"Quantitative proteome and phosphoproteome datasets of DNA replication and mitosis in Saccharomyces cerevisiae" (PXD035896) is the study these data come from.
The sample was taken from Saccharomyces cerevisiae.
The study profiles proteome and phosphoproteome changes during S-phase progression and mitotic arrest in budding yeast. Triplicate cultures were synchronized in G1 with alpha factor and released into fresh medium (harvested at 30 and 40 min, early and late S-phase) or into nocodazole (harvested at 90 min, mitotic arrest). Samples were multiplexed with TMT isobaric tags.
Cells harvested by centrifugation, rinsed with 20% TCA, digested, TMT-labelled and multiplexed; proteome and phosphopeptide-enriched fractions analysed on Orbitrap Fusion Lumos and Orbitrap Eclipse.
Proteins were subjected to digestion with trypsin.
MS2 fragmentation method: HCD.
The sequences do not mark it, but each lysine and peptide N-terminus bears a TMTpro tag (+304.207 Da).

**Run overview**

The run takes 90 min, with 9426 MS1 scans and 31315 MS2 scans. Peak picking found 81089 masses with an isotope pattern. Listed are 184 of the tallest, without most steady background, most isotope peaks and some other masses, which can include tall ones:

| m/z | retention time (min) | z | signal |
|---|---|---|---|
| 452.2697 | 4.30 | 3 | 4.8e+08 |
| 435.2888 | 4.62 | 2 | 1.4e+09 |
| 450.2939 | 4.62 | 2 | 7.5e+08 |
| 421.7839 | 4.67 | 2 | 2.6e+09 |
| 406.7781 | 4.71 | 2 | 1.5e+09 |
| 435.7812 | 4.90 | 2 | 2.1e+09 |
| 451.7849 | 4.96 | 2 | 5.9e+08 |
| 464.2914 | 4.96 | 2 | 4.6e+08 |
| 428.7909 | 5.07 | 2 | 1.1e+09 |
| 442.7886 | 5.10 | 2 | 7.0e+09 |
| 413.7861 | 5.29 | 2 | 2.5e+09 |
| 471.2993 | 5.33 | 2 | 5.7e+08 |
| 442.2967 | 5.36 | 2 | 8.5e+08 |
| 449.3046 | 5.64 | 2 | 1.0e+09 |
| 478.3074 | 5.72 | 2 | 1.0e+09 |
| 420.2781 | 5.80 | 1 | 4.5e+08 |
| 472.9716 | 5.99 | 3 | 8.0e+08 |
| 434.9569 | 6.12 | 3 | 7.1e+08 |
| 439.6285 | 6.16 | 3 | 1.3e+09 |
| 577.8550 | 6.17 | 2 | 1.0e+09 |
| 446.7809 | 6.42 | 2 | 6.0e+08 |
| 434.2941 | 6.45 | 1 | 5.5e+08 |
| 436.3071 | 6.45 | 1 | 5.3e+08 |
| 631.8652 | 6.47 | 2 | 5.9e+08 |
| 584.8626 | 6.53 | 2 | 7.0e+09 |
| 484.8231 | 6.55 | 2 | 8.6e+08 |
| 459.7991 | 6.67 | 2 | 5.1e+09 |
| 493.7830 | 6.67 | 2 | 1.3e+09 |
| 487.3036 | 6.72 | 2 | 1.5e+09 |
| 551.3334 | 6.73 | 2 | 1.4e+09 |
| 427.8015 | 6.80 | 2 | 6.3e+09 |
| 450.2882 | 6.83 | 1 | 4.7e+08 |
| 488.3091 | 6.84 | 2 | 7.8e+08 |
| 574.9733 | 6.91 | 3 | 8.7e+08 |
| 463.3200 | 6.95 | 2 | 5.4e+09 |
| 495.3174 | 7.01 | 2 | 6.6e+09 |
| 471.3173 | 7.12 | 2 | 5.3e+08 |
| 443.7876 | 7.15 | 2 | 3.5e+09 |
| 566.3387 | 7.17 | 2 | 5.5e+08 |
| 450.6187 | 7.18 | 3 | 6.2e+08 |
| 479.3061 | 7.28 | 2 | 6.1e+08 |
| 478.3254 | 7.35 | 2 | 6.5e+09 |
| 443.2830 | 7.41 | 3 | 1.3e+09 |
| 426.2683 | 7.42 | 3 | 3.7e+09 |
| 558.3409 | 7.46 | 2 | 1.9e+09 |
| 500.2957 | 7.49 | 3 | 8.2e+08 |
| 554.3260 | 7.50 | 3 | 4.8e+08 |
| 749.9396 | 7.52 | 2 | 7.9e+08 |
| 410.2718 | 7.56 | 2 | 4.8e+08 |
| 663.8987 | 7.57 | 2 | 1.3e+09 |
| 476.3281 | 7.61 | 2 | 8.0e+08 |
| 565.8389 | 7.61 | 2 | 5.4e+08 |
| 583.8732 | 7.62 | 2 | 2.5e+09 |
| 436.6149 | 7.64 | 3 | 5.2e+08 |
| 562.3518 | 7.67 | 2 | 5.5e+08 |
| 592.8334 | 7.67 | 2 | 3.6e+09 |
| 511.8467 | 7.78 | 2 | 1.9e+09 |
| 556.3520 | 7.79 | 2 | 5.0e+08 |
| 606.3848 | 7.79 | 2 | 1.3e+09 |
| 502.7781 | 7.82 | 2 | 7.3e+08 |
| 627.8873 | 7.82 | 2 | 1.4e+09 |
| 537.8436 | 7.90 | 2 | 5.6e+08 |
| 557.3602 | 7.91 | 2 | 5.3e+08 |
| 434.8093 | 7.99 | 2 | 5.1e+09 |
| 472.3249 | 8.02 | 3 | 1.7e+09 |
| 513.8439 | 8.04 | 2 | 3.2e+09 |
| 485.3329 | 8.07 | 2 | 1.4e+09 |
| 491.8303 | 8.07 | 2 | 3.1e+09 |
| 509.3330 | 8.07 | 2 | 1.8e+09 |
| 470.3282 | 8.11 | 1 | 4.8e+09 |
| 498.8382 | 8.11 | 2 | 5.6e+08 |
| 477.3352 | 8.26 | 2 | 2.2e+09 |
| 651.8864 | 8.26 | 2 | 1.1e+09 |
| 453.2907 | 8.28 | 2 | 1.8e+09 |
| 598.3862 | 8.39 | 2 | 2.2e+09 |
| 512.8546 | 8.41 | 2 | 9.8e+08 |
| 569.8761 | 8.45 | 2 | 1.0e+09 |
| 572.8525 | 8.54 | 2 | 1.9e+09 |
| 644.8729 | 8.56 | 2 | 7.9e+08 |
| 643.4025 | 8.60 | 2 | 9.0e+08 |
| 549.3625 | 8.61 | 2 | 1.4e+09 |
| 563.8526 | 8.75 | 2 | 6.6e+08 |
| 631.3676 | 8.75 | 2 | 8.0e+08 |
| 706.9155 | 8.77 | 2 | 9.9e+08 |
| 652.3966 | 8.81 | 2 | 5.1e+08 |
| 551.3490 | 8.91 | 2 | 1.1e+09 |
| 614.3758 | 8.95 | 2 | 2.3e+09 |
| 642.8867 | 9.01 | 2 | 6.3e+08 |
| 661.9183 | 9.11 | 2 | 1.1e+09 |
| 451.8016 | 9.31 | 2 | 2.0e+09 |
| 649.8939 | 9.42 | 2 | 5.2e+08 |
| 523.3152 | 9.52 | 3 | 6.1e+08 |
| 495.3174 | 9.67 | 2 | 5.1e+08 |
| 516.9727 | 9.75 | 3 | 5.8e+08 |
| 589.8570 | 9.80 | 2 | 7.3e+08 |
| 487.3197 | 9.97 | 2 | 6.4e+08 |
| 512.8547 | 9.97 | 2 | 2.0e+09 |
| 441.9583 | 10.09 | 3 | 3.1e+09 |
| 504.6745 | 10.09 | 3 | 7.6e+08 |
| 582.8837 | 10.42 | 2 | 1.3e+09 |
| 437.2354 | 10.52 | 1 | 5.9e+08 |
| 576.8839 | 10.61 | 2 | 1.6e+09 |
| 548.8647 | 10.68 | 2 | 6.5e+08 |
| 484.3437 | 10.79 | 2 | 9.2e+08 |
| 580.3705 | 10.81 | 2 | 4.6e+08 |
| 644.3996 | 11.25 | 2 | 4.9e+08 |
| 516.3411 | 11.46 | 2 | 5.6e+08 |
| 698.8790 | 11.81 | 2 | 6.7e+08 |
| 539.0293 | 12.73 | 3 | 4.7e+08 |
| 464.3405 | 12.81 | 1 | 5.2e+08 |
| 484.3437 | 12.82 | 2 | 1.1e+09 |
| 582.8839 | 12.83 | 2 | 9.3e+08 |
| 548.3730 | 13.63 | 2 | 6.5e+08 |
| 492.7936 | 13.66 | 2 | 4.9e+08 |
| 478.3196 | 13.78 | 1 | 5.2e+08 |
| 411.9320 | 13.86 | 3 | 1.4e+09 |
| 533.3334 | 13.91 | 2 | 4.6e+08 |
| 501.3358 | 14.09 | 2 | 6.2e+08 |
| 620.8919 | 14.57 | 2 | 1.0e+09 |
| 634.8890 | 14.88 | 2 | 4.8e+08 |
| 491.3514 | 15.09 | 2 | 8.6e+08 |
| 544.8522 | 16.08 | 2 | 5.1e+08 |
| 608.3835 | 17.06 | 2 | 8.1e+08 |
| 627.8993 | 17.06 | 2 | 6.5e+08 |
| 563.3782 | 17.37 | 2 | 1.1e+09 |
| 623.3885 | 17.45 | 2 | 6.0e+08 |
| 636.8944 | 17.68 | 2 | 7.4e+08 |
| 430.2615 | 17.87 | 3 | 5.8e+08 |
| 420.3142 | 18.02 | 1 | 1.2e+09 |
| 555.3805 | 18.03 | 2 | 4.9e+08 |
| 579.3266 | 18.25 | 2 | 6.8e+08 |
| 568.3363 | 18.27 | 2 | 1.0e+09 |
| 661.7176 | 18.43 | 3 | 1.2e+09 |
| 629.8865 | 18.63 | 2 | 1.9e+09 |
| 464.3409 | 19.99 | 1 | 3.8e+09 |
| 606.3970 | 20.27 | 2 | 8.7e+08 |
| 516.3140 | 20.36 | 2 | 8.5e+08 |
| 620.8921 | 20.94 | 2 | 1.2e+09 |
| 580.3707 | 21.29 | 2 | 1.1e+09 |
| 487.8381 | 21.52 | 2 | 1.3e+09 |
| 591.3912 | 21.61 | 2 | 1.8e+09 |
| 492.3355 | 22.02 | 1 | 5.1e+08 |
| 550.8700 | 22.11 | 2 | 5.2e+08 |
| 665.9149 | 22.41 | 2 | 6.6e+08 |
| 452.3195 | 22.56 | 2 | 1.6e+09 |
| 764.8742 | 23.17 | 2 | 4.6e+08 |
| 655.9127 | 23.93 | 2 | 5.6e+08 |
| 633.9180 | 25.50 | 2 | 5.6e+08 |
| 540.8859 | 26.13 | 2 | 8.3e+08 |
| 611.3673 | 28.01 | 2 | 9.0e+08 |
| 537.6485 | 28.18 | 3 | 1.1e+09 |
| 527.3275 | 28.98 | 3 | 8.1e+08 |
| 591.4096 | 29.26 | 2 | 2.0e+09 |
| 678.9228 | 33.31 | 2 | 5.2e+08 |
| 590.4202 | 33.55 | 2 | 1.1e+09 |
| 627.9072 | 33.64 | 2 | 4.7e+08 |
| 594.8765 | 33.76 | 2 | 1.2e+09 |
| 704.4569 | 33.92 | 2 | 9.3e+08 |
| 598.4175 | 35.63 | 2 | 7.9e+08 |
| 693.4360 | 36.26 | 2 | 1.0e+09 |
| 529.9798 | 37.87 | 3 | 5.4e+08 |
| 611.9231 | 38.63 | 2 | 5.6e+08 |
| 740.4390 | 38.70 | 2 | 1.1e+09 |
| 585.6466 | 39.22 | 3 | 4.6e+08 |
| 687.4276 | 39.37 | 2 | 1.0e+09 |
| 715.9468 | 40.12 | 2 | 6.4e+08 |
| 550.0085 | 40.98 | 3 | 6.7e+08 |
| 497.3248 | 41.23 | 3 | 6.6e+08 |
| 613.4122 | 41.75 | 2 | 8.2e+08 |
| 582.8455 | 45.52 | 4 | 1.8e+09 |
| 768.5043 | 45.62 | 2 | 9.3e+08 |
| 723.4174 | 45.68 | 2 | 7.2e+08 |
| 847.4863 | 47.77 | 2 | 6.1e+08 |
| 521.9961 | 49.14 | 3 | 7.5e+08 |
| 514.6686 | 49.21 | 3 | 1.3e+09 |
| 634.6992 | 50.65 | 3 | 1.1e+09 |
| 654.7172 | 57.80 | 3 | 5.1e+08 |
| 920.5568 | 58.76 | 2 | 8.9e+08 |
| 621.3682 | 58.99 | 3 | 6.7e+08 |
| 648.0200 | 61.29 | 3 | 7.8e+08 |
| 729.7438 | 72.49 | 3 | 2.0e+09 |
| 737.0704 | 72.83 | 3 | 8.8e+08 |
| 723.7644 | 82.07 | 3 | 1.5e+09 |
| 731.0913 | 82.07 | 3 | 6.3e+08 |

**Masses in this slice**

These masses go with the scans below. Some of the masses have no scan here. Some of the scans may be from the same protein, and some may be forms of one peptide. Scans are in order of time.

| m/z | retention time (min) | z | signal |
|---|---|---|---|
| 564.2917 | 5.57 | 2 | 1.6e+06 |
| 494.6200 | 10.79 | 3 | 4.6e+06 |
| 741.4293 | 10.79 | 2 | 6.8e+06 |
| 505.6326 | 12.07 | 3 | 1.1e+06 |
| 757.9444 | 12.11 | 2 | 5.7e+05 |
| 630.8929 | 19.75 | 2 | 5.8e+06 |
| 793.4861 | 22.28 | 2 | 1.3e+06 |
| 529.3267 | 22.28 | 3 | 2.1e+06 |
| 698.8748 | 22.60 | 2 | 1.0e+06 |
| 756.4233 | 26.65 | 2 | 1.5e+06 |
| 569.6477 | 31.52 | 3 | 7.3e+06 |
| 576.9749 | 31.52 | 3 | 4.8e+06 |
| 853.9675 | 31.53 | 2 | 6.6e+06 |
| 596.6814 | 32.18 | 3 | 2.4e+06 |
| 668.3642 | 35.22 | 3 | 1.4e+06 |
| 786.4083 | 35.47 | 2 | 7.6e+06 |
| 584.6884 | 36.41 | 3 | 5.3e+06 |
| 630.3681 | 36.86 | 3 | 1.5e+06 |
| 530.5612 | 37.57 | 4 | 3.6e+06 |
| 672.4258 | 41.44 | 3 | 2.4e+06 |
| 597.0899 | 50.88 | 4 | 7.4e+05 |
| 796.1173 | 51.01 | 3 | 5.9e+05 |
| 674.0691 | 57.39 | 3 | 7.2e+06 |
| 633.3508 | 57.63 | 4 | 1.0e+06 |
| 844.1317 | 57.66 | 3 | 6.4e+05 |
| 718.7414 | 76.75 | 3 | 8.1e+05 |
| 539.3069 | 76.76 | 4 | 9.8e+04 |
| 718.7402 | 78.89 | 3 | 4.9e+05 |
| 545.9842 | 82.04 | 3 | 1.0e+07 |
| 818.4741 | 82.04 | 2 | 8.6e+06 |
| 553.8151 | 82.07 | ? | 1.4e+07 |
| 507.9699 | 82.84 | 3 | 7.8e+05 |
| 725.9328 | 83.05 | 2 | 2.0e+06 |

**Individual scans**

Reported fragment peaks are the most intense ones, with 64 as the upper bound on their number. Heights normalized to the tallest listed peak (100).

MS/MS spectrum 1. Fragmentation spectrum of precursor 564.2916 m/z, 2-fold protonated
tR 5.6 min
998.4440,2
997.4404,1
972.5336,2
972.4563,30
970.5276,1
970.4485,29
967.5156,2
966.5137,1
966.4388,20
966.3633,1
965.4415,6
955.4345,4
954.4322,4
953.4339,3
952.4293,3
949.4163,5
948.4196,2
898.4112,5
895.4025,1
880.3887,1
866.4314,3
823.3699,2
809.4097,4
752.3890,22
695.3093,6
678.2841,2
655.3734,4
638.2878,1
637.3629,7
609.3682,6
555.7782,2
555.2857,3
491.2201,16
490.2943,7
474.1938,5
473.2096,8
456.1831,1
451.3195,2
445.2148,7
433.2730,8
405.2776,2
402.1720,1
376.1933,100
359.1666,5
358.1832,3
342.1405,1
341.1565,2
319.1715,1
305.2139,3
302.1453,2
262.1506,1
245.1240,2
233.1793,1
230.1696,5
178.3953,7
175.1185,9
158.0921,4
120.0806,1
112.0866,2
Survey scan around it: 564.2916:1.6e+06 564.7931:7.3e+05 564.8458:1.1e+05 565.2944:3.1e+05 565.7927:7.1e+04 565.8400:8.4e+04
Suggested sequence: QGFN[Deamidated]GGSR
Match confidence: confident
Protein: Conserved protein (SCY_4593, A6ZRN2)
Peak labels:
  175.1185 y1
  262.1506 y2
  319.1715 y3
  376.1933 y4
  491.2201 y5
  638.2878 y6
  695.3093 y7
  433.2730 b1
  490.2943 b2
  637.3629 b3
  752.3890 b4
  809.4097 b5
  866.4314 b6
  158.0921 y1-NH3
  245.1240 y2-NH3
  302.1453 y3-NH3
  358.1832 y4-H2O
  359.1666 y4-NH3
  473.2096 y5-H2O
  474.1938 y5-NH3
  678.2841 y7-NH3
  405.2776 a1
  609.3682 a3
  555.2857 prec-H2O 2+
  555.7782 prec-NH3 2+
  112.0866 imm(R-NH3)
  120.0806 imm(F)
  305.2139 intact tag

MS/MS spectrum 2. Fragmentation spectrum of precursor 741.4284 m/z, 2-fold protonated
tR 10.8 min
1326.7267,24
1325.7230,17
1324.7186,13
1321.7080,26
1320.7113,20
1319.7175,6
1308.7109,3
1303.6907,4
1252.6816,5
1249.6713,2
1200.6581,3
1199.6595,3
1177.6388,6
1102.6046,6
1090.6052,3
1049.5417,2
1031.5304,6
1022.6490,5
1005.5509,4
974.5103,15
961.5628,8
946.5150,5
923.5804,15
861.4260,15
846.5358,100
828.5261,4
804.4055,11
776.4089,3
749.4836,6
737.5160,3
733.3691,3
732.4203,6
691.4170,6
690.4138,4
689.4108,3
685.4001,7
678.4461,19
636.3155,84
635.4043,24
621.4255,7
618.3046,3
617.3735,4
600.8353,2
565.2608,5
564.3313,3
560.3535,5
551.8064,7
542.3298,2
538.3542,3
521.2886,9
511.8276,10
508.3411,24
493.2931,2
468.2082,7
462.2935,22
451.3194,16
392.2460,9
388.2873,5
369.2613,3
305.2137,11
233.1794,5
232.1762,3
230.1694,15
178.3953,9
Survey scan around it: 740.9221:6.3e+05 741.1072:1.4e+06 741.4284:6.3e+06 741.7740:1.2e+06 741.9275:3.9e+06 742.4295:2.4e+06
Suggested sequence: SEDPAGLGK
Match confidence: confident
Protein: Nucleoporin NUP57 (NUP57, P48837)
Peak labels:
  451.3194 y1
  508.3411 y2
  621.4255 y3
  678.4461 y4
  749.4836 y5
  846.5358 y6
  961.5628 y7
  1090.6052 y8
  392.2460 b1
  521.2886 b2
  636.3155 b3
  733.3691 b4
  804.4055 b5
  861.4260 b6
  974.5103 b7
  1031.5304 b8
  618.3046 b3-H2O
  493.2931 a2
  776.4089 a5
  946.5150 a7
  732.4203 prec-H2O 2+
  305.2137 intact tag
Probably mixed in: KADVPPPSADPSK [z=3] - y2 538.3542, y3 635.4043, b3 923.5804, y7 1005.5509, b4 1022.6490, y8 1102.6046, y9 1199.6595

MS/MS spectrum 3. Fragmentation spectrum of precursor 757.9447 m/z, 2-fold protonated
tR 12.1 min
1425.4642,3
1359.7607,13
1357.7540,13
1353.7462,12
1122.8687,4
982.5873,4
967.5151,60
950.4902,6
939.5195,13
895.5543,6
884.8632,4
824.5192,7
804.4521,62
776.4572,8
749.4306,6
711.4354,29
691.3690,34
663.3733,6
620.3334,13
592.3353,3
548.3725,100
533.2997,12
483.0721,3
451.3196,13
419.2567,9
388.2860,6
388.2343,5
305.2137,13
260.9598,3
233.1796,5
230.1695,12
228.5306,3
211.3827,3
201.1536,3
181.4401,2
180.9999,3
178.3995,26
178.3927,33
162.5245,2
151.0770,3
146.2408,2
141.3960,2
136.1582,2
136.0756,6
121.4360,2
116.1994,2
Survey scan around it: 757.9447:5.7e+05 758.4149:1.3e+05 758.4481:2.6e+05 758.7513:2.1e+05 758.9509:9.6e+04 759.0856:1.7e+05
Suggested sequence: NNSALYPK
Match confidence: confident
Protein: Eisosome protein SEG2 (SEG2, P34250)
Peak labels:
  451.3196 y1
  548.3725 y2
  711.4354 y3
  824.5192 y4
  895.5543 y5
  982.5873 y6
  419.2567 b1
  533.2997 b2
  620.3334 b3
  691.3690 b4
  804.4521 b5
  967.5151 b6
  950.4902 b6-NH3
  592.3353 a3
  663.3733 a4
  776.4572 a5
  939.5195 a6
  749.4306 prec-NH3 2+
  136.0756 imm(Y)
  305.2137 intact tag

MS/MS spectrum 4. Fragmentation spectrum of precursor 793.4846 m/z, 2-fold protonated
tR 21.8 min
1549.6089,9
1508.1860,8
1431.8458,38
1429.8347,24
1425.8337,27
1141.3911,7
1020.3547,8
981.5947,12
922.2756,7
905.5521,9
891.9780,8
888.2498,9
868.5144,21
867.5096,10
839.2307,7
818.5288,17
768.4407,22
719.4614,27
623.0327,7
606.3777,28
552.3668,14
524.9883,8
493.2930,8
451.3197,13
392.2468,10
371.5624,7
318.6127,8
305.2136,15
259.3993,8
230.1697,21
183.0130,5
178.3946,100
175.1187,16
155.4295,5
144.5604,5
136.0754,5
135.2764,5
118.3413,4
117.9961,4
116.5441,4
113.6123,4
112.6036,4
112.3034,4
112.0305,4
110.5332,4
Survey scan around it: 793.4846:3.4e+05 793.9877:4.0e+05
Suggested sequence: STLIVSETK
Match confidence: confident
Protein: Nucleolar protein 58 (NOP58, Q12499)
Peak labels:
  451.3197 y1
  552.3668 y2
  768.4407 y4
  867.5096 y5
  392.2468 b1
  493.2930 b2
  606.3777 b3
  719.4614 b4
  818.5288 b5
  305.2136 intact tag

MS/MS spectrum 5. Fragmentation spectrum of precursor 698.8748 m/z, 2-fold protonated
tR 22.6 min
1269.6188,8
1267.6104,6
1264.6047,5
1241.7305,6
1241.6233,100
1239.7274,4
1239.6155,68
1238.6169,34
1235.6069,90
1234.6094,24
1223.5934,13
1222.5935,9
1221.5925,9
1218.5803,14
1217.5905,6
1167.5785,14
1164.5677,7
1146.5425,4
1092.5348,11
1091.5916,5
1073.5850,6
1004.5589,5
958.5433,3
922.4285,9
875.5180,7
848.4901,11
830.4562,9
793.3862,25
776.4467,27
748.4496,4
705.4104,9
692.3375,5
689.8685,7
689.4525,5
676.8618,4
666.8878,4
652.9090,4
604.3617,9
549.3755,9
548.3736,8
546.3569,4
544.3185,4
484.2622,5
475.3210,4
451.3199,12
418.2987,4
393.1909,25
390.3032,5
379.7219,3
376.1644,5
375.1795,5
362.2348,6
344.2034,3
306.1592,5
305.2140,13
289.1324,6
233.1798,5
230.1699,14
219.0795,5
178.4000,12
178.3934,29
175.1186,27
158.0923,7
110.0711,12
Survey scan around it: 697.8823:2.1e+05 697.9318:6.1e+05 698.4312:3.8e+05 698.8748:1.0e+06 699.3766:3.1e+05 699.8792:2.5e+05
Suggested sequence: GLETAVESMR
Match confidence: confident
Protein: Serine/threonine-protein kinase RIO2 (RIO2, P40160)
Peak labels:
  175.1186 y1
  306.1592 y2
  393.1909 y3
  692.3375 y6
  793.3862 y7
  922.4285 y8
  362.2348 b1
  475.3210 b2
  604.3617 b3
  705.4104 b4
  776.4467 b5
  875.5180 b6
  1004.5589 b7
  1091.5916 b8
  158.0923 y1-NH3
  289.1324 y2-NH3
  375.1795 y3-H2O
  376.1644 y3-NH3
  1073.5850 b8-H2O
  748.4496 a5
  689.8685 prec-H2O 2+
  305.2140 intact tag

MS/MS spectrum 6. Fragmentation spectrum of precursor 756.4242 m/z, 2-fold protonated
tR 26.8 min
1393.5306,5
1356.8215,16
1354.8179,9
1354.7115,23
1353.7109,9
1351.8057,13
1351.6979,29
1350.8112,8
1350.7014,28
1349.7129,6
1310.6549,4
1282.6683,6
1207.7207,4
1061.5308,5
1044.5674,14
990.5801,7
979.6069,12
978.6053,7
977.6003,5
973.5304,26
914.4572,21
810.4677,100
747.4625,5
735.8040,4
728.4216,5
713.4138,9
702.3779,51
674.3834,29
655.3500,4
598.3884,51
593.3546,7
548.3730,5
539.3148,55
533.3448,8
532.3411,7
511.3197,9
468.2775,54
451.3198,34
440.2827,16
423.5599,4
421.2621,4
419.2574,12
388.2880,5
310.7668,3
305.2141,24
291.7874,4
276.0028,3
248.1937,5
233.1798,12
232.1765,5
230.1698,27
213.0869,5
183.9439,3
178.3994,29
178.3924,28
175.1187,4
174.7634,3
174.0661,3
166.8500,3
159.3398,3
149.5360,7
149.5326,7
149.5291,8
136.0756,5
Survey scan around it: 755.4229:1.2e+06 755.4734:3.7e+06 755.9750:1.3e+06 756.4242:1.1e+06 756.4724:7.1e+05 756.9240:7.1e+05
Suggested sequence: YAYPDFK
Match confidence: confident
Protein: Serine/threonine-protein kinase RIO2 (RIO2, P40160)
Peak labels:
  451.3198 y1
  598.3884 y2
  713.4138 y3
  810.4677 y4
  973.5304 y5
  1044.5674 y6
  468.2775 b1
  539.3148 b2
  702.3779 b3
  914.4572 b5
  1061.5308 b6
  440.2827 a1
  511.3197 a2
  674.3834 a3
  213.0869 internal-PD
  136.0756 imm(Y)
  305.2141 intact tag

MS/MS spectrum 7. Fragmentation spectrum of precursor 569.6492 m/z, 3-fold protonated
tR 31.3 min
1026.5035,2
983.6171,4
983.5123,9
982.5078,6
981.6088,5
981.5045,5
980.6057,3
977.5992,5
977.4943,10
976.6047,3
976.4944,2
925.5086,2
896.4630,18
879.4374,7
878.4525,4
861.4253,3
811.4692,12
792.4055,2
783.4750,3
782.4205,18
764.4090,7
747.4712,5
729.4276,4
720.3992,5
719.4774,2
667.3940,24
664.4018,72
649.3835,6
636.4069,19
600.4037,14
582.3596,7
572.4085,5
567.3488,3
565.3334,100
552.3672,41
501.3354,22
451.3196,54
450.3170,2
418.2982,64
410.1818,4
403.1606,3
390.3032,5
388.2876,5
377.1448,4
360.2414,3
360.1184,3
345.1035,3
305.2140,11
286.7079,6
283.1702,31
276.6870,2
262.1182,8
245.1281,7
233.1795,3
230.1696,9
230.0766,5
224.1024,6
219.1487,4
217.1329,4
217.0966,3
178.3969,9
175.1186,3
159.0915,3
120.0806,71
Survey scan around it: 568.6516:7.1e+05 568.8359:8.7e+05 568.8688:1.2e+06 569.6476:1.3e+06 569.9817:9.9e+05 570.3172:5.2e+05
Suggested sequence: LM[Oxidation]VFNDDTK
Match confidence: confident
Protein: Nucleoporin NUP57 (NUP57, P48837)
Peak labels:
  451.3196 y1
  552.3672 y2
  276.6870 y2 2+
  667.3940 y3
  782.4205 y4
  896.4630 y5
  418.2982 b1
  565.3334 b2
  664.4018 b3
  811.4692 b4
  925.5086 b5
  649.3835 y3-H2O
  764.4090 y4-H2O
  878.4525 y5-H2O
  879.4374 y5-NH3
  1026.5035 y6-NH3
  501.3354 b2-CH4SO
  600.4037 b3-CH4SO
  747.4712 b4-CH4SO
  390.3032 a1
  636.4069 a3
  783.4750 a4
  230.0766 internal-ND
  262.1182 internal-FN
  345.1035 internal-NDD
  377.1448 internal-FND
  120.0806 imm(F)
  305.2140 intact tag

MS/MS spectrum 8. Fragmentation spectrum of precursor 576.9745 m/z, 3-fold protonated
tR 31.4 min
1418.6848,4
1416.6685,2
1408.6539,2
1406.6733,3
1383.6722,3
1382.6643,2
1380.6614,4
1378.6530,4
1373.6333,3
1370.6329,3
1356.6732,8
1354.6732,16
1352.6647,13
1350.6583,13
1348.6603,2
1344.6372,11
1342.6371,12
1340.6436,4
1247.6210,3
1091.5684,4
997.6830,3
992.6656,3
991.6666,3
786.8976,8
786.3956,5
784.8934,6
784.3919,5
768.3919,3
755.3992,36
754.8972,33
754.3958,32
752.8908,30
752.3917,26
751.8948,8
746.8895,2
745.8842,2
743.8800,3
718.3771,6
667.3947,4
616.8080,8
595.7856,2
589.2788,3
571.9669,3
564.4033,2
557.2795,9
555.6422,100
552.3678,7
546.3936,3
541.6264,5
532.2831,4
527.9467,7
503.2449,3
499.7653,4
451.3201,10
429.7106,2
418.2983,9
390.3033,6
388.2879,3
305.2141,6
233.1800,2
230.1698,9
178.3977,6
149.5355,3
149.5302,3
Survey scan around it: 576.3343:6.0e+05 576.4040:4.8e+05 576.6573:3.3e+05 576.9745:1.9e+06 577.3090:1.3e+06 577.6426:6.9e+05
Suggested sequence: LM[Oxidation]VFNDDTK + a sodium ion in place of a proton (+21.982 Da) (site open)
Match confidence: tentative
Protein: Nucleoporin NUP57 (NUP57, P48837), if the peptide is right
Peak labels:
  451.3201 y1
  552.3678 y2
  667.3947 y3
  418.2983 b1
  786.3956 y4-H2O
  1247.6210 y8-CH4SO
  390.3033 a1
  555.6422 prec-CH4SO 3+
  305.2141 intact tag

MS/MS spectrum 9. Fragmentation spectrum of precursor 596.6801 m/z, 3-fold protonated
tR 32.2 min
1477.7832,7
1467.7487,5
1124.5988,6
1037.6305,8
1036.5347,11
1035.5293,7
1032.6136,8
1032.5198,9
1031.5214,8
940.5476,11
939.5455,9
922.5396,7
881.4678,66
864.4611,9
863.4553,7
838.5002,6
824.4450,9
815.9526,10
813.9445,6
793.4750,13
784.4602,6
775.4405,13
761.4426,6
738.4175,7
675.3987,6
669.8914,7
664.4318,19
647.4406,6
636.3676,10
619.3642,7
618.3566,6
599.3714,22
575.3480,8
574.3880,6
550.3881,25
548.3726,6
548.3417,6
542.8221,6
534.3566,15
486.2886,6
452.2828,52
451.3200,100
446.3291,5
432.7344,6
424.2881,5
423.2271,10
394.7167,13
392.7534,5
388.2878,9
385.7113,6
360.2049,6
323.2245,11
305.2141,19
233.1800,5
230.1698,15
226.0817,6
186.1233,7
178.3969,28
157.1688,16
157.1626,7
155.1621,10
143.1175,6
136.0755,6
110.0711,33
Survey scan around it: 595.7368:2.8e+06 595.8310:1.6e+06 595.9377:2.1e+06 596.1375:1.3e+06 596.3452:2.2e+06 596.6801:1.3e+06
Suggested sequence: FPSTSGIENVK isolated at M+1
Match confidence: confident
Protein: Eisosome protein SEG2 (SEG2, P34250)
Peak labels:
  451.3200 y1
  550.3881 y2
  664.4318 y3
  793.4750 y4
  452.2828 b1
  636.3676 b3
  824.4450 b5
  881.4678 b6
  618.3566 b3-H2O
  863.4553 b6-H2O
  424.2881 a1
  305.2141 intact tag
  619.3642 b3-H2O isotope
  864.4611 b6-H2O isotope

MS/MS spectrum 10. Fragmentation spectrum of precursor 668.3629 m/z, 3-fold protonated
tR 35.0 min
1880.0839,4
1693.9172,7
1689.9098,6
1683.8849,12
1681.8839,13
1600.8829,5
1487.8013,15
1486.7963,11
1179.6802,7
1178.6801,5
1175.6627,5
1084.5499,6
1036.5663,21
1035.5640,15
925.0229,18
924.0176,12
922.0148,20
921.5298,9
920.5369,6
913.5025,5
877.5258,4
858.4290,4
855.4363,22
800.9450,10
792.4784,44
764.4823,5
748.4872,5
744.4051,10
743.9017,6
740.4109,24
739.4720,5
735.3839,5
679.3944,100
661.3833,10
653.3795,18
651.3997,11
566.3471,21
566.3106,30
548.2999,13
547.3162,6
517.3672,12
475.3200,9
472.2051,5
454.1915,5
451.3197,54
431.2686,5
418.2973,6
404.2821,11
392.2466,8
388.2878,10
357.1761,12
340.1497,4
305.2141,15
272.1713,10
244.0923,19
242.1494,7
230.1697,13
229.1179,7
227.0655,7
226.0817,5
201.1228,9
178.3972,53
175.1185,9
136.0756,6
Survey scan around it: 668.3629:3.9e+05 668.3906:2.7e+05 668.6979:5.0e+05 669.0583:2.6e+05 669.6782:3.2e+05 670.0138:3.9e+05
Suggested sequence: SSSLIQDLDSSDK
Match confidence: confident
Protein: Nucleolar protein 58 (NOP58, Q12499)
Peak labels:
  451.3197 y1
  566.3471 y2
  653.3795 y3
  740.4109 y4
  855.4363 y5
  392.2466 b1
  566.3106 b3
  679.3944 b4
  792.4784 b5
  920.5369 b6
  1035.5640 b7
  548.2999 b3-H2O
  661.3833 b4-H2O
  651.3997 a4
  764.4823 a5
  201.1228 internal-SL
  229.1179 internal-DL
  242.1494 internal-IQ
  244.0923 internal-QD
  357.1761 internal-IQD
  472.2051 internal-QDLD
  305.2141 intact tag

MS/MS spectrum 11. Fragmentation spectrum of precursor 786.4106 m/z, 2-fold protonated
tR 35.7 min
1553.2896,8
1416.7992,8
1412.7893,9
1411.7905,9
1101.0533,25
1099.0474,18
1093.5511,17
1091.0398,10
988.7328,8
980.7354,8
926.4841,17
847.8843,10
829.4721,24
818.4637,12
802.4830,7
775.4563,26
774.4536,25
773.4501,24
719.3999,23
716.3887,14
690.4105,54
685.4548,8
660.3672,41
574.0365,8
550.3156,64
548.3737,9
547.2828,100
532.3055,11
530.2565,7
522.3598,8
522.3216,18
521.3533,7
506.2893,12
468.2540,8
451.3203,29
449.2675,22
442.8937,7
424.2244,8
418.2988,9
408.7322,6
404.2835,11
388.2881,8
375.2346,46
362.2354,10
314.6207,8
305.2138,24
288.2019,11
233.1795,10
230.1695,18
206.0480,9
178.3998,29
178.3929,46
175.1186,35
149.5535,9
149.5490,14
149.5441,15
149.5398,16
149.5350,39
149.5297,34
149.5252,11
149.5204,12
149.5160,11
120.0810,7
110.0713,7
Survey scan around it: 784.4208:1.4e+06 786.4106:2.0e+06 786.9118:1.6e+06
Suggested sequence: unassigned

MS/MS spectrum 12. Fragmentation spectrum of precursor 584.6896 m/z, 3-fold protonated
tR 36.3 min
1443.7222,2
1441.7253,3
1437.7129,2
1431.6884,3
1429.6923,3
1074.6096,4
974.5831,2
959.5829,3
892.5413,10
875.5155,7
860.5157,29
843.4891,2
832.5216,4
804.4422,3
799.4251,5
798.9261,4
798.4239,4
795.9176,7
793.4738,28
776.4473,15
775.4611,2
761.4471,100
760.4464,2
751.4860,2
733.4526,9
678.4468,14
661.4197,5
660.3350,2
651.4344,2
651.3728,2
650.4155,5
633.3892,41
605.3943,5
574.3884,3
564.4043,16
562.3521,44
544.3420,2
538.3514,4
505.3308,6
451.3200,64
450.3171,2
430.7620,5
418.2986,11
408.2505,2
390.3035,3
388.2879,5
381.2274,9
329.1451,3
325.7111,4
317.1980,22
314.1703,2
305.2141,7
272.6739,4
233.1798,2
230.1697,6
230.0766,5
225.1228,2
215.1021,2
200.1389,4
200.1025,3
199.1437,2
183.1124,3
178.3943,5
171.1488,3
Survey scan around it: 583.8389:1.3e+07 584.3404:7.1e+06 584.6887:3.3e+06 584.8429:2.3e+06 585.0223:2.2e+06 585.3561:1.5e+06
Suggested sequence: LSGAQVVDNLK
Match confidence: confident
Protein: Homocysteine/cysteine synthase (MET17, P06106)
Peak labels:
  451.3200 y1
  564.4043 y2
  678.4468 y3
  793.4738 y4
  892.5413 y5
  418.2986 b1
  505.3308 b2
  562.3521 b3
  633.3892 b4
  761.4471 b5
  860.5157 b6
  959.5829 b7
  1074.6096 b8
  661.4197 y3-NH3
  775.4611 y4-H2O
  776.4473 y4-NH3
  875.5155 y5-NH3
  974.5831 y6-NH3
  544.3420 b3-H2O
  843.4891 b6-NH3
  390.3035 a1
  605.3943 a4
  733.4526 a5
  832.5216 a6
  171.1488 internal-VV-CO
  199.1437 internal-VV
  200.1025 internal-AQ
  215.1021 internal-VD
  230.0766 internal-DN
  314.1703 internal-VVD
  329.1451 internal-VDN
  305.2141 intact tag

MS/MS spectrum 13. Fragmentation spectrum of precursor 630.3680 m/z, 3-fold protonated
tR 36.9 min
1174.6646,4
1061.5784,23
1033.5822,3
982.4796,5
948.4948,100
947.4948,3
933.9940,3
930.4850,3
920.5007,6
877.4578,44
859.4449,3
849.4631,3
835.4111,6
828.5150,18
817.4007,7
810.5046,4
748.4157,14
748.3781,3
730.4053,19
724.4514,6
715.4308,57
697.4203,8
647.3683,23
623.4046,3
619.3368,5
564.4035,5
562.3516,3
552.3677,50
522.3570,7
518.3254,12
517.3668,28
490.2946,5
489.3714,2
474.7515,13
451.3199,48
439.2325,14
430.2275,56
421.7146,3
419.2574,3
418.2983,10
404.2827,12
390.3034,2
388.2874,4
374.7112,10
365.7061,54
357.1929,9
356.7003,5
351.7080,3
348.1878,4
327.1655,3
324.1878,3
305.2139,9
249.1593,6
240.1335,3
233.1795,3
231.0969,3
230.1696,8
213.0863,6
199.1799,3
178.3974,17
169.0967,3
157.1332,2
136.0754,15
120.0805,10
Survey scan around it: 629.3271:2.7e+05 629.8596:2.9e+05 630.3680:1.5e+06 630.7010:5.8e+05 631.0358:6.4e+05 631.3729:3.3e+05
Suggested sequence: VNETEAILYTK
Match confidence: confident
Protein: Nucleoporin NUP57 (NUP57, P48837)
Peak labels:
  451.3199 y1
  552.3677 y2
  715.4308 y3
  828.5150 y4
  404.2827 b1
  518.3254 b2
  647.3683 b3
  748.4157 b4
  877.4578 b5
  948.4948 b6
  1061.5784 b7
  1174.6646 b8
  697.4203 y3-H2O
  810.5046 y4-H2O
  730.4053 b4-H2O
  859.4449 b5-H2O
  930.4850 b6-H2O
  849.4631 a5
  920.5007 a6
  1033.5822 a7
  213.0863 internal-ET-H2O
  231.0969 internal-ET
  136.0754 imm(Y)
  305.2139 intact tag

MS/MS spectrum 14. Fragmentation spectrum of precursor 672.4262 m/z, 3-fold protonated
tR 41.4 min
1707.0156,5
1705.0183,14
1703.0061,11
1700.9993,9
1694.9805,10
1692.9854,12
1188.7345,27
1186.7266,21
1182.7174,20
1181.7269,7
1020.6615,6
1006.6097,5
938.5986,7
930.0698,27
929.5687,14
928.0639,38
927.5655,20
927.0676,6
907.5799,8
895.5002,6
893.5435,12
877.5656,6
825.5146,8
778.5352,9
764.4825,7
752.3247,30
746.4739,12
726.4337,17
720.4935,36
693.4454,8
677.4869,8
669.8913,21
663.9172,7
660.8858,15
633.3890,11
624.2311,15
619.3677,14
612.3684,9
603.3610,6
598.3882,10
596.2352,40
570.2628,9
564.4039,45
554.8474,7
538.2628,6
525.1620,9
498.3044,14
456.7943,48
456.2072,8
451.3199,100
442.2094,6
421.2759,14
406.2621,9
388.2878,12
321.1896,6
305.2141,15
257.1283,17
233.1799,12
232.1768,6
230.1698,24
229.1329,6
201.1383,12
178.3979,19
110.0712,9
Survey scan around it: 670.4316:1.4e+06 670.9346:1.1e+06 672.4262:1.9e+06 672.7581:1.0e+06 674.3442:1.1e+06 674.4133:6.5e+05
Suggested sequence: KEEIETLLK
Match confidence: confident
Protein: Eisosome protein SEG2 (SEG2, P34250)
Peak labels:
  451.3199 y1
  564.4039 y2
  677.4869 y3
  778.5352 y4
  907.5799 y5
  1020.6615 y6
  498.3044 b3 2+
  554.8474 b4 2+
  619.3677 b5 2+
  669.8913 b6 2+
  726.4337 b7 2+
  660.8858 b6-H2O 2+
  305.2141 intact tag

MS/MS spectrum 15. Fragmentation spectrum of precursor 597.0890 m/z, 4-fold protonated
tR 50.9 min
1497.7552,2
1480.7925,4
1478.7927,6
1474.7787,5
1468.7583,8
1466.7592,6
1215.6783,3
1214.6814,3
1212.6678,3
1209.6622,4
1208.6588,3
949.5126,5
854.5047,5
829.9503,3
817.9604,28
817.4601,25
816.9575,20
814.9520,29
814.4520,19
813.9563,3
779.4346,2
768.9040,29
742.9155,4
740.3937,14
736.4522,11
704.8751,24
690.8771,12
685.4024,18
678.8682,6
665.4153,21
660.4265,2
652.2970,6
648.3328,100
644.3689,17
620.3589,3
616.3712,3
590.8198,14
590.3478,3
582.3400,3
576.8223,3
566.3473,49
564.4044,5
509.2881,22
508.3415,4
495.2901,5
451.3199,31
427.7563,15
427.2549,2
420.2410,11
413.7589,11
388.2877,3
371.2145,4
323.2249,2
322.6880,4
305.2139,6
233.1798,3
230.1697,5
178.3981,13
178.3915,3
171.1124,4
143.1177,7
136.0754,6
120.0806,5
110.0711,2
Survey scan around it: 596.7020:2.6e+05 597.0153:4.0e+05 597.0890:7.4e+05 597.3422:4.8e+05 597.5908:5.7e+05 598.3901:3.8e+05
Suggested sequence: TTHPLYYDIAGIAVDK
Match confidence: confident
Protein: Alpha-1,2-mannosyltransferase MNN2 (MNN2, P38069)
Peak labels:
  451.3199 y1
  566.3473 y2
  665.4153 y3
  736.4522 y4
  644.3689 b3
  322.6880 b3 2+
  371.2145 b4 2+
  854.5047 b5
  427.7563 b5 2+
  509.2881 b6 2+
  590.8198 b7 2+
  648.3328 b8 2+
  704.8751 b9 2+
  740.3937 b10 2+
  768.9040 b11 2+
  813.9563 y12-H2O 2+
  814.4520 y12-NH3 2+
  616.3712 a3
  143.1177 internal-GI-CO
  171.1124 internal-GI
  652.2970 internal-PLYYD
  110.0711 imm(H)
  136.0754 imm(Y)
  305.2139 intact tag
  814.9520 y12-NH3 2+ isotope

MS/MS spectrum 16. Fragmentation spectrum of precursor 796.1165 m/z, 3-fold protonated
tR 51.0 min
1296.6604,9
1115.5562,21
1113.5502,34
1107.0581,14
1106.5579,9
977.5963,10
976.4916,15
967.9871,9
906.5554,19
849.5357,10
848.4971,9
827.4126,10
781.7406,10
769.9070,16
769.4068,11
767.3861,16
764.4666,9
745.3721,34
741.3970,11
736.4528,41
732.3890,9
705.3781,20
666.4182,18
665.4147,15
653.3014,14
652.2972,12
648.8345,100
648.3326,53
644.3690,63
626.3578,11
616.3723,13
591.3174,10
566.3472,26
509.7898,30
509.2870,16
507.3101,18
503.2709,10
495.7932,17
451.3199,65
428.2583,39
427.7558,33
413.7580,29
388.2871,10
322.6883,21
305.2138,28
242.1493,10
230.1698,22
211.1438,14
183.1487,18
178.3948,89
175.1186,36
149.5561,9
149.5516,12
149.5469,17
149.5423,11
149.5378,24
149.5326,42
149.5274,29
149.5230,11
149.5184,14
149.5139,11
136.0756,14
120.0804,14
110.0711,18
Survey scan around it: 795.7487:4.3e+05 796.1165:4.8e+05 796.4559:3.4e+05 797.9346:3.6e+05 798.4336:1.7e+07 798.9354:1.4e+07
Suggested sequence: TTHPLYYDIAGIAVDK isolated at M+1
Match confidence: confident
Protein: Alpha-1,2-mannosyltransferase MNN2 (MNN2, P38069)
Peak labels:
  451.3199 y1
  566.3472 y2
  665.4147 y3
  736.4528 y4
  849.5357 y5
  906.5554 y6
  977.5963 y7
  507.3101 b2
  644.3690 b3
  322.6883 b3 2+
  427.7558 b5 2+
  509.2870 b6 2+
  648.3326 b8 2+
  626.3578 b3-H2O
  616.3723 a3
  242.1493 internal-IAG
  652.2972 internal-PLYYD
  110.0711 imm(H)
  136.0756 imm(Y)
  305.2138 intact tag
  428.2583 b5 2+ isotope
  509.7898 b6 2+ isotope
  648.8345 b8 2+ isotope
  653.3014 internal-PLYYD isotope
  666.4182 y3 isotope

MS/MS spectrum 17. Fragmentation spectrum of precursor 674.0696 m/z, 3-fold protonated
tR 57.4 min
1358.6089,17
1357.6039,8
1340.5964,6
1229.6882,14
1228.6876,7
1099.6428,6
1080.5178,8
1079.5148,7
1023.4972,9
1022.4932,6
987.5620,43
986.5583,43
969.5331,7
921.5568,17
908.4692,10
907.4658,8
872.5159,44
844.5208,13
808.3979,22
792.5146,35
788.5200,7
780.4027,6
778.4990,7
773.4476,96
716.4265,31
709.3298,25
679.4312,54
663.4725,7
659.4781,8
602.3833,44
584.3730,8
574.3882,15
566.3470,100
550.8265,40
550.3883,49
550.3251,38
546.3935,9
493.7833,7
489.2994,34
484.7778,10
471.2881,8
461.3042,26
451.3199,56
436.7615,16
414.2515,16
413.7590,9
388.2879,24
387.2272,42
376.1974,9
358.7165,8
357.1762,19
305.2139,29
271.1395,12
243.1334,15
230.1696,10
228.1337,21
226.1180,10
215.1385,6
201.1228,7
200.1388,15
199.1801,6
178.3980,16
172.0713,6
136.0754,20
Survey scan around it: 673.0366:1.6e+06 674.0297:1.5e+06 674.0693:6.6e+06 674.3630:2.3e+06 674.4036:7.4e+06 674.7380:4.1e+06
Suggested sequence: PSINGVNLELIKD
Match confidence: confident
Protein: Mitochondrial intermembrane space cysteine motif-containing protein MIX14 (MIX14, Q04341)
Peak labels:
  566.3470 y2
  679.4312 y3
  792.5146 y4
  921.5568 y5
  489.2994 b2
  602.3833 b3
  716.4265 b4
  773.4476 b5
  872.5159 b6
  986.5583 b7
  1099.6428 b8
  1228.6876 b9
  471.2881 b2-H2O
  584.3730 b3-H2O
  969.5331 b7-NH3
  461.3042 a2
  574.3882 a3
  844.5208 a6
  172.0713 internal-NG
  200.1388 internal-IN-CO
  201.1228 internal-SI
  215.1385 internal-LE-CO
  228.1337 internal-IN
  243.1334 internal-LE
  271.1395 internal-NGV
  357.1762 internal-NLE
  546.3935 internal-IK
  659.4781 internal-LIK
  788.5200 internal-ELIK
  305.2139 intact tag
  987.5620 b7 isotope

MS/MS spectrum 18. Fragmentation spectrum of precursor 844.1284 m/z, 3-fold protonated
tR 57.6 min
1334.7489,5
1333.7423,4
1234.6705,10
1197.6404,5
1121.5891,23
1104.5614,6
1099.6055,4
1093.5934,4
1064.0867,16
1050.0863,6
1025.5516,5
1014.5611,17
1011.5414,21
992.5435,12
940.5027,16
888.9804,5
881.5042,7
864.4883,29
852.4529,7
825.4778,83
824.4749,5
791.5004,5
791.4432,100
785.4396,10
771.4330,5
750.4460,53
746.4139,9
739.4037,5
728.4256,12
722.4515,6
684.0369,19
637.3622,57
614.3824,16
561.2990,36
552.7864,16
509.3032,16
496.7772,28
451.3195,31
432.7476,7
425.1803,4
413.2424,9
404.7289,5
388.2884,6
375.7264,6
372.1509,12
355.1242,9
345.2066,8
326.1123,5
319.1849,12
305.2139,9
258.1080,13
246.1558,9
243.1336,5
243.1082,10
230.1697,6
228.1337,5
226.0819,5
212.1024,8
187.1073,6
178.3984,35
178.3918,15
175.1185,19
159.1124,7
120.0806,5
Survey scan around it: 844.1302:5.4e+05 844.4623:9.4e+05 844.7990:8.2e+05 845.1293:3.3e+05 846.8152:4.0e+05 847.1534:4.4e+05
Suggested sequence: GFQINQELVSVADPNYK
Match confidence: confident
Protein: Ornithine carbamoyltransferase (ARG3, P05150)
Peak labels:
  451.3195 y1
  614.3824 y2
  728.4256 y3
  825.4778 y4
  413.2424 y4 2+
  940.5027 y5
  1011.5414 y6
  1197.6404 y8
  509.3032 b2
  637.3622 b3
  750.4460 b4
  864.4883 b5
  992.5435 b6
  1121.5891 b7
  1234.6705 b8
  1333.7423 b9
  404.7289 y4-NH3 2+
  1104.5614 b7-NH3
  722.4515 a4
  1093.5934 a7
  159.1124 internal-VS-CO
  187.1073 internal-VS
  212.1024 internal-PN
  228.1337 internal-IN
  243.1082 internal-NQ
  243.1336 internal-EL
  258.1080 internal-QE
  372.1509 internal-NQE
  120.0806 imm(F)
  305.2139 intact tag
  1334.7489 b9 isotope

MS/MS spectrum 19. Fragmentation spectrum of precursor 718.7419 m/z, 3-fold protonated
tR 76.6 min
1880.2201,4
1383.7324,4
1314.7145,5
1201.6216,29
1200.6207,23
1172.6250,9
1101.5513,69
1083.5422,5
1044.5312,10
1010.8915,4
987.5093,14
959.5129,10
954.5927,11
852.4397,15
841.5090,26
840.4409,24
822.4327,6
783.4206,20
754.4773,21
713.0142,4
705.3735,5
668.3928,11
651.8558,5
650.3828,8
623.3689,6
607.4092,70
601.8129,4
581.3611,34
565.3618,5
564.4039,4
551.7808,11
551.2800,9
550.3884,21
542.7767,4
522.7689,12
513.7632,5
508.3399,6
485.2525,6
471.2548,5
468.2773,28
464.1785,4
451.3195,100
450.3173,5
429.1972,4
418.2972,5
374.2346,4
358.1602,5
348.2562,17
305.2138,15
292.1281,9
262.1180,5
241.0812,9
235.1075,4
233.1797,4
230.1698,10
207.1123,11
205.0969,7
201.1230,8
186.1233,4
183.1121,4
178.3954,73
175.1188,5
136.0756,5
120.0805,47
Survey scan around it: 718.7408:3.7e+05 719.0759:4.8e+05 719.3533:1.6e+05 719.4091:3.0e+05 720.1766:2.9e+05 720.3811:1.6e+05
Suggested sequence: YLSN[Deamidated]GFGGVLSFGVK
Match confidence: confident
Protein: Homocysteine/cysteine synthase (MET17, P06106)
Peak labels:
  451.3195 y1
  550.3884 y2
  607.4092 y3
  754.4773 y4
  841.5090 y5
  954.5927 y6
  468.2773 b1
  581.3611 b2
  668.3928 b3
  783.4206 b4
  840.4409 b5
  987.5093 b6
  1044.5312 b7
  1101.5513 b8
  1200.6207 b9
  650.3828 b3-H2O
  822.4327 b5-H2O
  1083.5422 b8-H2O
  959.5129 a6
  1172.6250 a9
  183.1121 internal-LS-H2O
  201.1230 internal-LS
  205.0969 internal-GF
  207.1123 internal-SF-CO
  235.1075 internal-SF
  262.1180 internal-GFG
  292.1281 internal-SFG
  120.0805 imm(F)
  136.0756 imm(Y)
  305.2138 intact tag
  1201.6216 b9 isotope

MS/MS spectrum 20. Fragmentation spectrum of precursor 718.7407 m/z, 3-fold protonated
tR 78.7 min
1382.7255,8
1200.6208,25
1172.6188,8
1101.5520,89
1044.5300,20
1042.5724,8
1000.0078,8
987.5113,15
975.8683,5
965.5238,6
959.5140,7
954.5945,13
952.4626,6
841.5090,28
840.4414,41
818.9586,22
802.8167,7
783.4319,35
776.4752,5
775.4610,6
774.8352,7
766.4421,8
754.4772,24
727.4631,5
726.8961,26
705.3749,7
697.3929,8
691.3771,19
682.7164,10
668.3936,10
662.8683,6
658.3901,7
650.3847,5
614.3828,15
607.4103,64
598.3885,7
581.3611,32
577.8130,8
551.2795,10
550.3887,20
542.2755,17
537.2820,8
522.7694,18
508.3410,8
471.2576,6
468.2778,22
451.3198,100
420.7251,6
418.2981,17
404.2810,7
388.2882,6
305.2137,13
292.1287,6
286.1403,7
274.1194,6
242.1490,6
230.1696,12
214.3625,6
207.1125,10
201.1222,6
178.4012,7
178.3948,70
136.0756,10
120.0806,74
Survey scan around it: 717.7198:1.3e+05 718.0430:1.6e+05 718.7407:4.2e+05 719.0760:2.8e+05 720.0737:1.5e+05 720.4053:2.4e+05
Same precursor as scan 19, but 2 min later. Shared peaks include scan 19's b8, b9, y1, y2, y3, y4, y5 and y6.
Suggested sequence: YLSN[Deamidated]GFGGVLSFGVK
Match confidence: confident
Protein: Homocysteine/cysteine synthase (MET17, P06106)
Peak labels:
  451.3198 y1
  550.3887 y2
  607.4103 y3
  754.4772 y4
  841.5090 y5
  954.5945 y6
  468.2778 b1
  581.3611 b2
  668.3936 b3
  840.4414 b5
  987.5113 b6
  1044.5300 b7
  1101.5520 b8
  1200.6208 b9
  650.3847 b3-H2O
  1382.7255 b11-H2O
  959.5140 a6
  1172.6188 a9
  201.1222 internal-LS
  274.1194 internal-SFG-H2O
  292.1287 internal-SFG
  120.0806 imm(F)
  136.0756 imm(Y)
  305.2137 intact tag

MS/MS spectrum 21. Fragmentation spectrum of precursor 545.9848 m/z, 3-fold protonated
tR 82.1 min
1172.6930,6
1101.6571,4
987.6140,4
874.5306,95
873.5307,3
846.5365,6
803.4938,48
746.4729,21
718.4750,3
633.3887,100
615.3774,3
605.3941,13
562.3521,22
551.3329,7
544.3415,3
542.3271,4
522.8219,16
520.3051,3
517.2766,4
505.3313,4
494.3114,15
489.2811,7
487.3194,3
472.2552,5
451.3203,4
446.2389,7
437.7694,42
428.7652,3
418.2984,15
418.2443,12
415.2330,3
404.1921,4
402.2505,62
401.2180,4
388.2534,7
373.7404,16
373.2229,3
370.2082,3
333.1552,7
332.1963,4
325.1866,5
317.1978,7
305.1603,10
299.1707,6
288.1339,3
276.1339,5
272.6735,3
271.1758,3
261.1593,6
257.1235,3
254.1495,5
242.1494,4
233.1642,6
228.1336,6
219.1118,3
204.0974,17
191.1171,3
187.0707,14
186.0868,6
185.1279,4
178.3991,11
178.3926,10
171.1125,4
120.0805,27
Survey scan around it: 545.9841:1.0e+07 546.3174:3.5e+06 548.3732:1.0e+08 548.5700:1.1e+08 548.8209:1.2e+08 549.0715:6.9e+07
Suggested sequence: LSGALGAIGGAFLAN
Match confidence: confident
Protein: Conserved protein (SCY_4593, A6ZRN2)
Peak labels:
  204.0974 y2
  418.2984 b1
  505.3313 b2
  562.3521 b3
  633.3887 b4
  746.4729 b5
  803.4938 b6
  874.5306 b7
  987.6140 b8
  1101.6571 b10
  1172.6930 b11
  186.0868 y2-H2O
  187.0707 y2-NH3
  299.1707 y3-H2O
  446.2389 y4-H2O
  487.3194 b2-H2O
  544.3415 b3-H2O
  615.3774 b4-H2O
  605.3941 a4
  718.4750 a5
  846.5365 a7
  171.1125 internal-LG
  185.1279 internal-AL
  191.1171 internal-AF-CO
  219.1118 internal-AF
  228.1336 internal-IGG
  233.1642 internal-FL-CO
  242.1494 internal-GAL
  261.1593 internal-FL
  276.1339 internal-GAF
  332.1963 internal-AFL
  333.1552 internal-GGAF
  120.0805 imm(F)

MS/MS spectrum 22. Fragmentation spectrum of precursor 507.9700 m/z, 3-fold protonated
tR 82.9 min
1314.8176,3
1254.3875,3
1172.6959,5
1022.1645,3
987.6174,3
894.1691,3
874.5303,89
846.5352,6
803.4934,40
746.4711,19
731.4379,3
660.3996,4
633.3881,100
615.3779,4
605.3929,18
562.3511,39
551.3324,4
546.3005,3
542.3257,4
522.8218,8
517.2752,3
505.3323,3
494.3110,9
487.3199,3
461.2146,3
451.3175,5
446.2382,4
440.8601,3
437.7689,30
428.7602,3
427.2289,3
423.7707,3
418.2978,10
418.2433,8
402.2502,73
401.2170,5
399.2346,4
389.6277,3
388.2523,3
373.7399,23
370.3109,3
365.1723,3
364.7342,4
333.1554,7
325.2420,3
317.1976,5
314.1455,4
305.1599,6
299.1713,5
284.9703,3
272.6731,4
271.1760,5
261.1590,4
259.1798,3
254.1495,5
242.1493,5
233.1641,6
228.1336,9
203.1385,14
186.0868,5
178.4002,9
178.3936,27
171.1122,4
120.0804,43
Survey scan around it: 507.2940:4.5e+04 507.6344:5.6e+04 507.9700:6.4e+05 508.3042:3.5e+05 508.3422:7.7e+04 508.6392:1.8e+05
Against scan 21, this peptide measures about 114.04 Da lighter. Recurring here: scan 21's b2, b3, b4, b5, b6, b7, b8 and b11.
Suggested sequence: LSGALGAIGGAFLA
Match confidence: confident
Protein: Conserved protein (SCY_4593, A6ZRN2)
Peak labels:
  203.1385 y2
  418.2978 b1
  505.3323 b2
  562.3511 b3
  633.3881 b4
  746.4711 b5
  803.4934 b6
  874.5303 b7
  987.6174 b8
  1172.6959 b11
  487.3199 b2-H2O
  615.3779 b4-H2O
  605.3929 a4
  846.5352 a7
  171.1122 internal-LG
  186.0868 internal-GGA
  228.1336 internal-IGG
  233.1641 internal-FL-CO
  242.1493 internal-GAL
  261.1590 internal-FL
  299.1713 internal-GALG
  333.1554 internal-GGAF
  120.0804 imm(F)

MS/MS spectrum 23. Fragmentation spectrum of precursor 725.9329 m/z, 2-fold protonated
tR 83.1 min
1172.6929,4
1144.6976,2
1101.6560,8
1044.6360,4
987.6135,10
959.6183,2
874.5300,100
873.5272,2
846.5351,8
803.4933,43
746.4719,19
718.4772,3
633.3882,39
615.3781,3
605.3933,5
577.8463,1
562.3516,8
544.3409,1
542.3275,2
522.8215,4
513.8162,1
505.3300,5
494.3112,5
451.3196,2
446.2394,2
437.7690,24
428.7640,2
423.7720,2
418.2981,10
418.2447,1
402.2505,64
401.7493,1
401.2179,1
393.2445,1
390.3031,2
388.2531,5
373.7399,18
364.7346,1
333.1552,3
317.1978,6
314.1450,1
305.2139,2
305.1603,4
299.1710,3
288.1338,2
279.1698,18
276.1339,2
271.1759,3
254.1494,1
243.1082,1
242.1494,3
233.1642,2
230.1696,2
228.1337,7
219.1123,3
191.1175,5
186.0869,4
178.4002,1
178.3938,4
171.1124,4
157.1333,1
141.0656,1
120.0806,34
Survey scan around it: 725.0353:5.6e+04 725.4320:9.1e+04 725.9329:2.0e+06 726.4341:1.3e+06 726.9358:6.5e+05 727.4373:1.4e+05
Relative to scan 22, this peptide measures about 71.04 Da lighter. The peaks in common include that scan's b2, b3, b4, b5, b6, b7, b8 and b11.
Suggested sequence: LSGALGAIGGAFL
Match confidence: confident
Protein: Conserved protein (SCY_4593, A6ZRN2)
Peak labels:
  279.1698 y2
  418.2981 b1
  505.3300 b2
  562.3516 b3
  633.3882 b4
  746.4719 b5
  803.4933 b6
  874.5300 b7
  987.6135 b8
  1044.6360 b9
  1101.6560 b10
  1172.6929 b11
  544.3409 b3-H2O
  615.3781 b4-H2O
  390.3031 a1
  605.3933 a4
  718.4772 a5
  846.5351 a7
  959.6183 a8
  1144.6976 a11
  171.1124 internal-LG
  186.0869 internal-GGA
  191.1175 internal-AF-CO
  219.1123 internal-AF
  228.1337 internal-IGG
  242.1494 internal-GAL
  276.1339 internal-GAF
  299.1710 internal-GALG
  333.1552 internal-GGAF
  120.0806 imm(F)
  305.2139 intact tag

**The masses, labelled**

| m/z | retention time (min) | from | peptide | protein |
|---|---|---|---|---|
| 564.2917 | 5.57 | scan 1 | QGFN[Deamidated]GGSR | Conserved protein (A6ZRN2) |
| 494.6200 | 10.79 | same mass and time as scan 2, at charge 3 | SEDPAGLGK | NUP57 |
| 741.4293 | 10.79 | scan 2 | SEDPAGLGK | NUP57 |
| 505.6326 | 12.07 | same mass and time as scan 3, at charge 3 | NNSALYPK | SEG2 |
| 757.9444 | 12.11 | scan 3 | NNSALYPK | SEG2 |
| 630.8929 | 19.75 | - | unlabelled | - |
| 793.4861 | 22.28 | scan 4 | STLIVSETK | NOP58 |
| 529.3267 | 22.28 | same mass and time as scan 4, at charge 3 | STLIVSETK | NOP58 |
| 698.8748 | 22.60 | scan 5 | GLETAVESMR | RIO2 |
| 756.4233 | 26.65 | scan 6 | YAYPDFK | RIO2 |
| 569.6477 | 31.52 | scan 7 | LM[Oxidation]VFNDDTK | NUP57 |
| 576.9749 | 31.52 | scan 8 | LM[Oxidation]VFNDDTK with a sodium ion in place of a proton (+21.982 Da); the site is not settled (only a guess) | NUP57, if the peptide is right |
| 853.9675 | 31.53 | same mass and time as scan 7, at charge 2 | LM[Oxidation]VFNDDTK | NUP57 |
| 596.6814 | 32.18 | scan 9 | FPSTSGIENVK isolated at M+1 | SEG2 |
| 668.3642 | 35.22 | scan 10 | SSSLIQDLDSSDK | NOP58 |
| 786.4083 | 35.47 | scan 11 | unlabelled | - |
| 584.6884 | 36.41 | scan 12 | LSGAQVVDNLK | MET17 |
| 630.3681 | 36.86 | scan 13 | VNETEAILYTK | NUP57 |
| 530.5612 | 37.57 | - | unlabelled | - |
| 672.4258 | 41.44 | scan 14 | KEEIETLLK | SEG2 |
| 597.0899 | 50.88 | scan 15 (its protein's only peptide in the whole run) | TTHPLYYDIAGIAVDK | MNN2 (rests on one peptide) |
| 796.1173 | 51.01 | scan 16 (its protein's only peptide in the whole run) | TTHPLYYDIAGIAVDK isolated at M+1 | MNN2 (rests on one peptide) |
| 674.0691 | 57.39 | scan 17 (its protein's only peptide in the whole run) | PSINGVNLELIKD | MIX14 (rests on one peptide) |
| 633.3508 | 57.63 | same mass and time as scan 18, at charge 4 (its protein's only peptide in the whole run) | GFQINQELVSVADPNYK | ARG3 (rests on one peptide) |
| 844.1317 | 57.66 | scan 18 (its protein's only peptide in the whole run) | GFQINQELVSVADPNYK | ARG3 (rests on one peptide) |
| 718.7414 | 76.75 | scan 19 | YLSN[Deamidated]GFGGVLSFGVK | MET17 |
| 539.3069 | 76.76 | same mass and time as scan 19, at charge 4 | YLSN[Deamidated]GFGGVLSFGVK | MET17 |
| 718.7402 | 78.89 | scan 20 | YLSN[Deamidated]GFGGVLSFGVK | MET17 |
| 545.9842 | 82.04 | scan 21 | LSGALGAIGGAFLAN | Conserved protein (A6ZRN2) |
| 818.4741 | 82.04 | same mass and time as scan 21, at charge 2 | LSGALGAIGGAFLAN | Conserved protein (A6ZRN2) |
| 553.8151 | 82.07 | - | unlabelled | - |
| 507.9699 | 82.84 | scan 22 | LSGALGAIGGAFLA | Conserved protein (A6ZRN2) |
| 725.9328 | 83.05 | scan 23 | LSGALGAIGGAFL | Conserved protein (A6ZRN2) |

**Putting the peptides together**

- Scans 1, 21, 22 and 23: 4 peptides of Conserved protein (SCY_4593, A6ZRN2). These scans cover residues 69-83 and 199-206 of its 207 residues.
- Scans 2, 7 and 13: 3 peptides of Nucleoporin NUP57 (NUP57, P48837). These scans cover residues 316-326, 447-455 and 481-489 of its 541 residues. Scan 8 may belong here too.
- Scans 3, 9 and 14: 3 peptides of Eisosome protein SEG2 (SEG2, P34250). These scans cover residues 305-313, 566-576 and 907-914 of its 1132 residues.
- Scans 4 and 10: 2 peptides of Nucleolar protein 58 (NOP58, Q12499). These scans cover residues 25-37 and 85-93 of its 511 residues.
- Scans 5 and 6: 2 peptides of Serine/threonine-protein kinase RIO2 (RIO2, P40160). These scans cover residues 306-312 and 339-348 of its 425 residues.
- Scans 12, 19 and 20: 2 peptides of Homocysteine/cysteine synthase (MET17, P06106). These scans cover residues 336-350 and 364-374 of its 444 residues.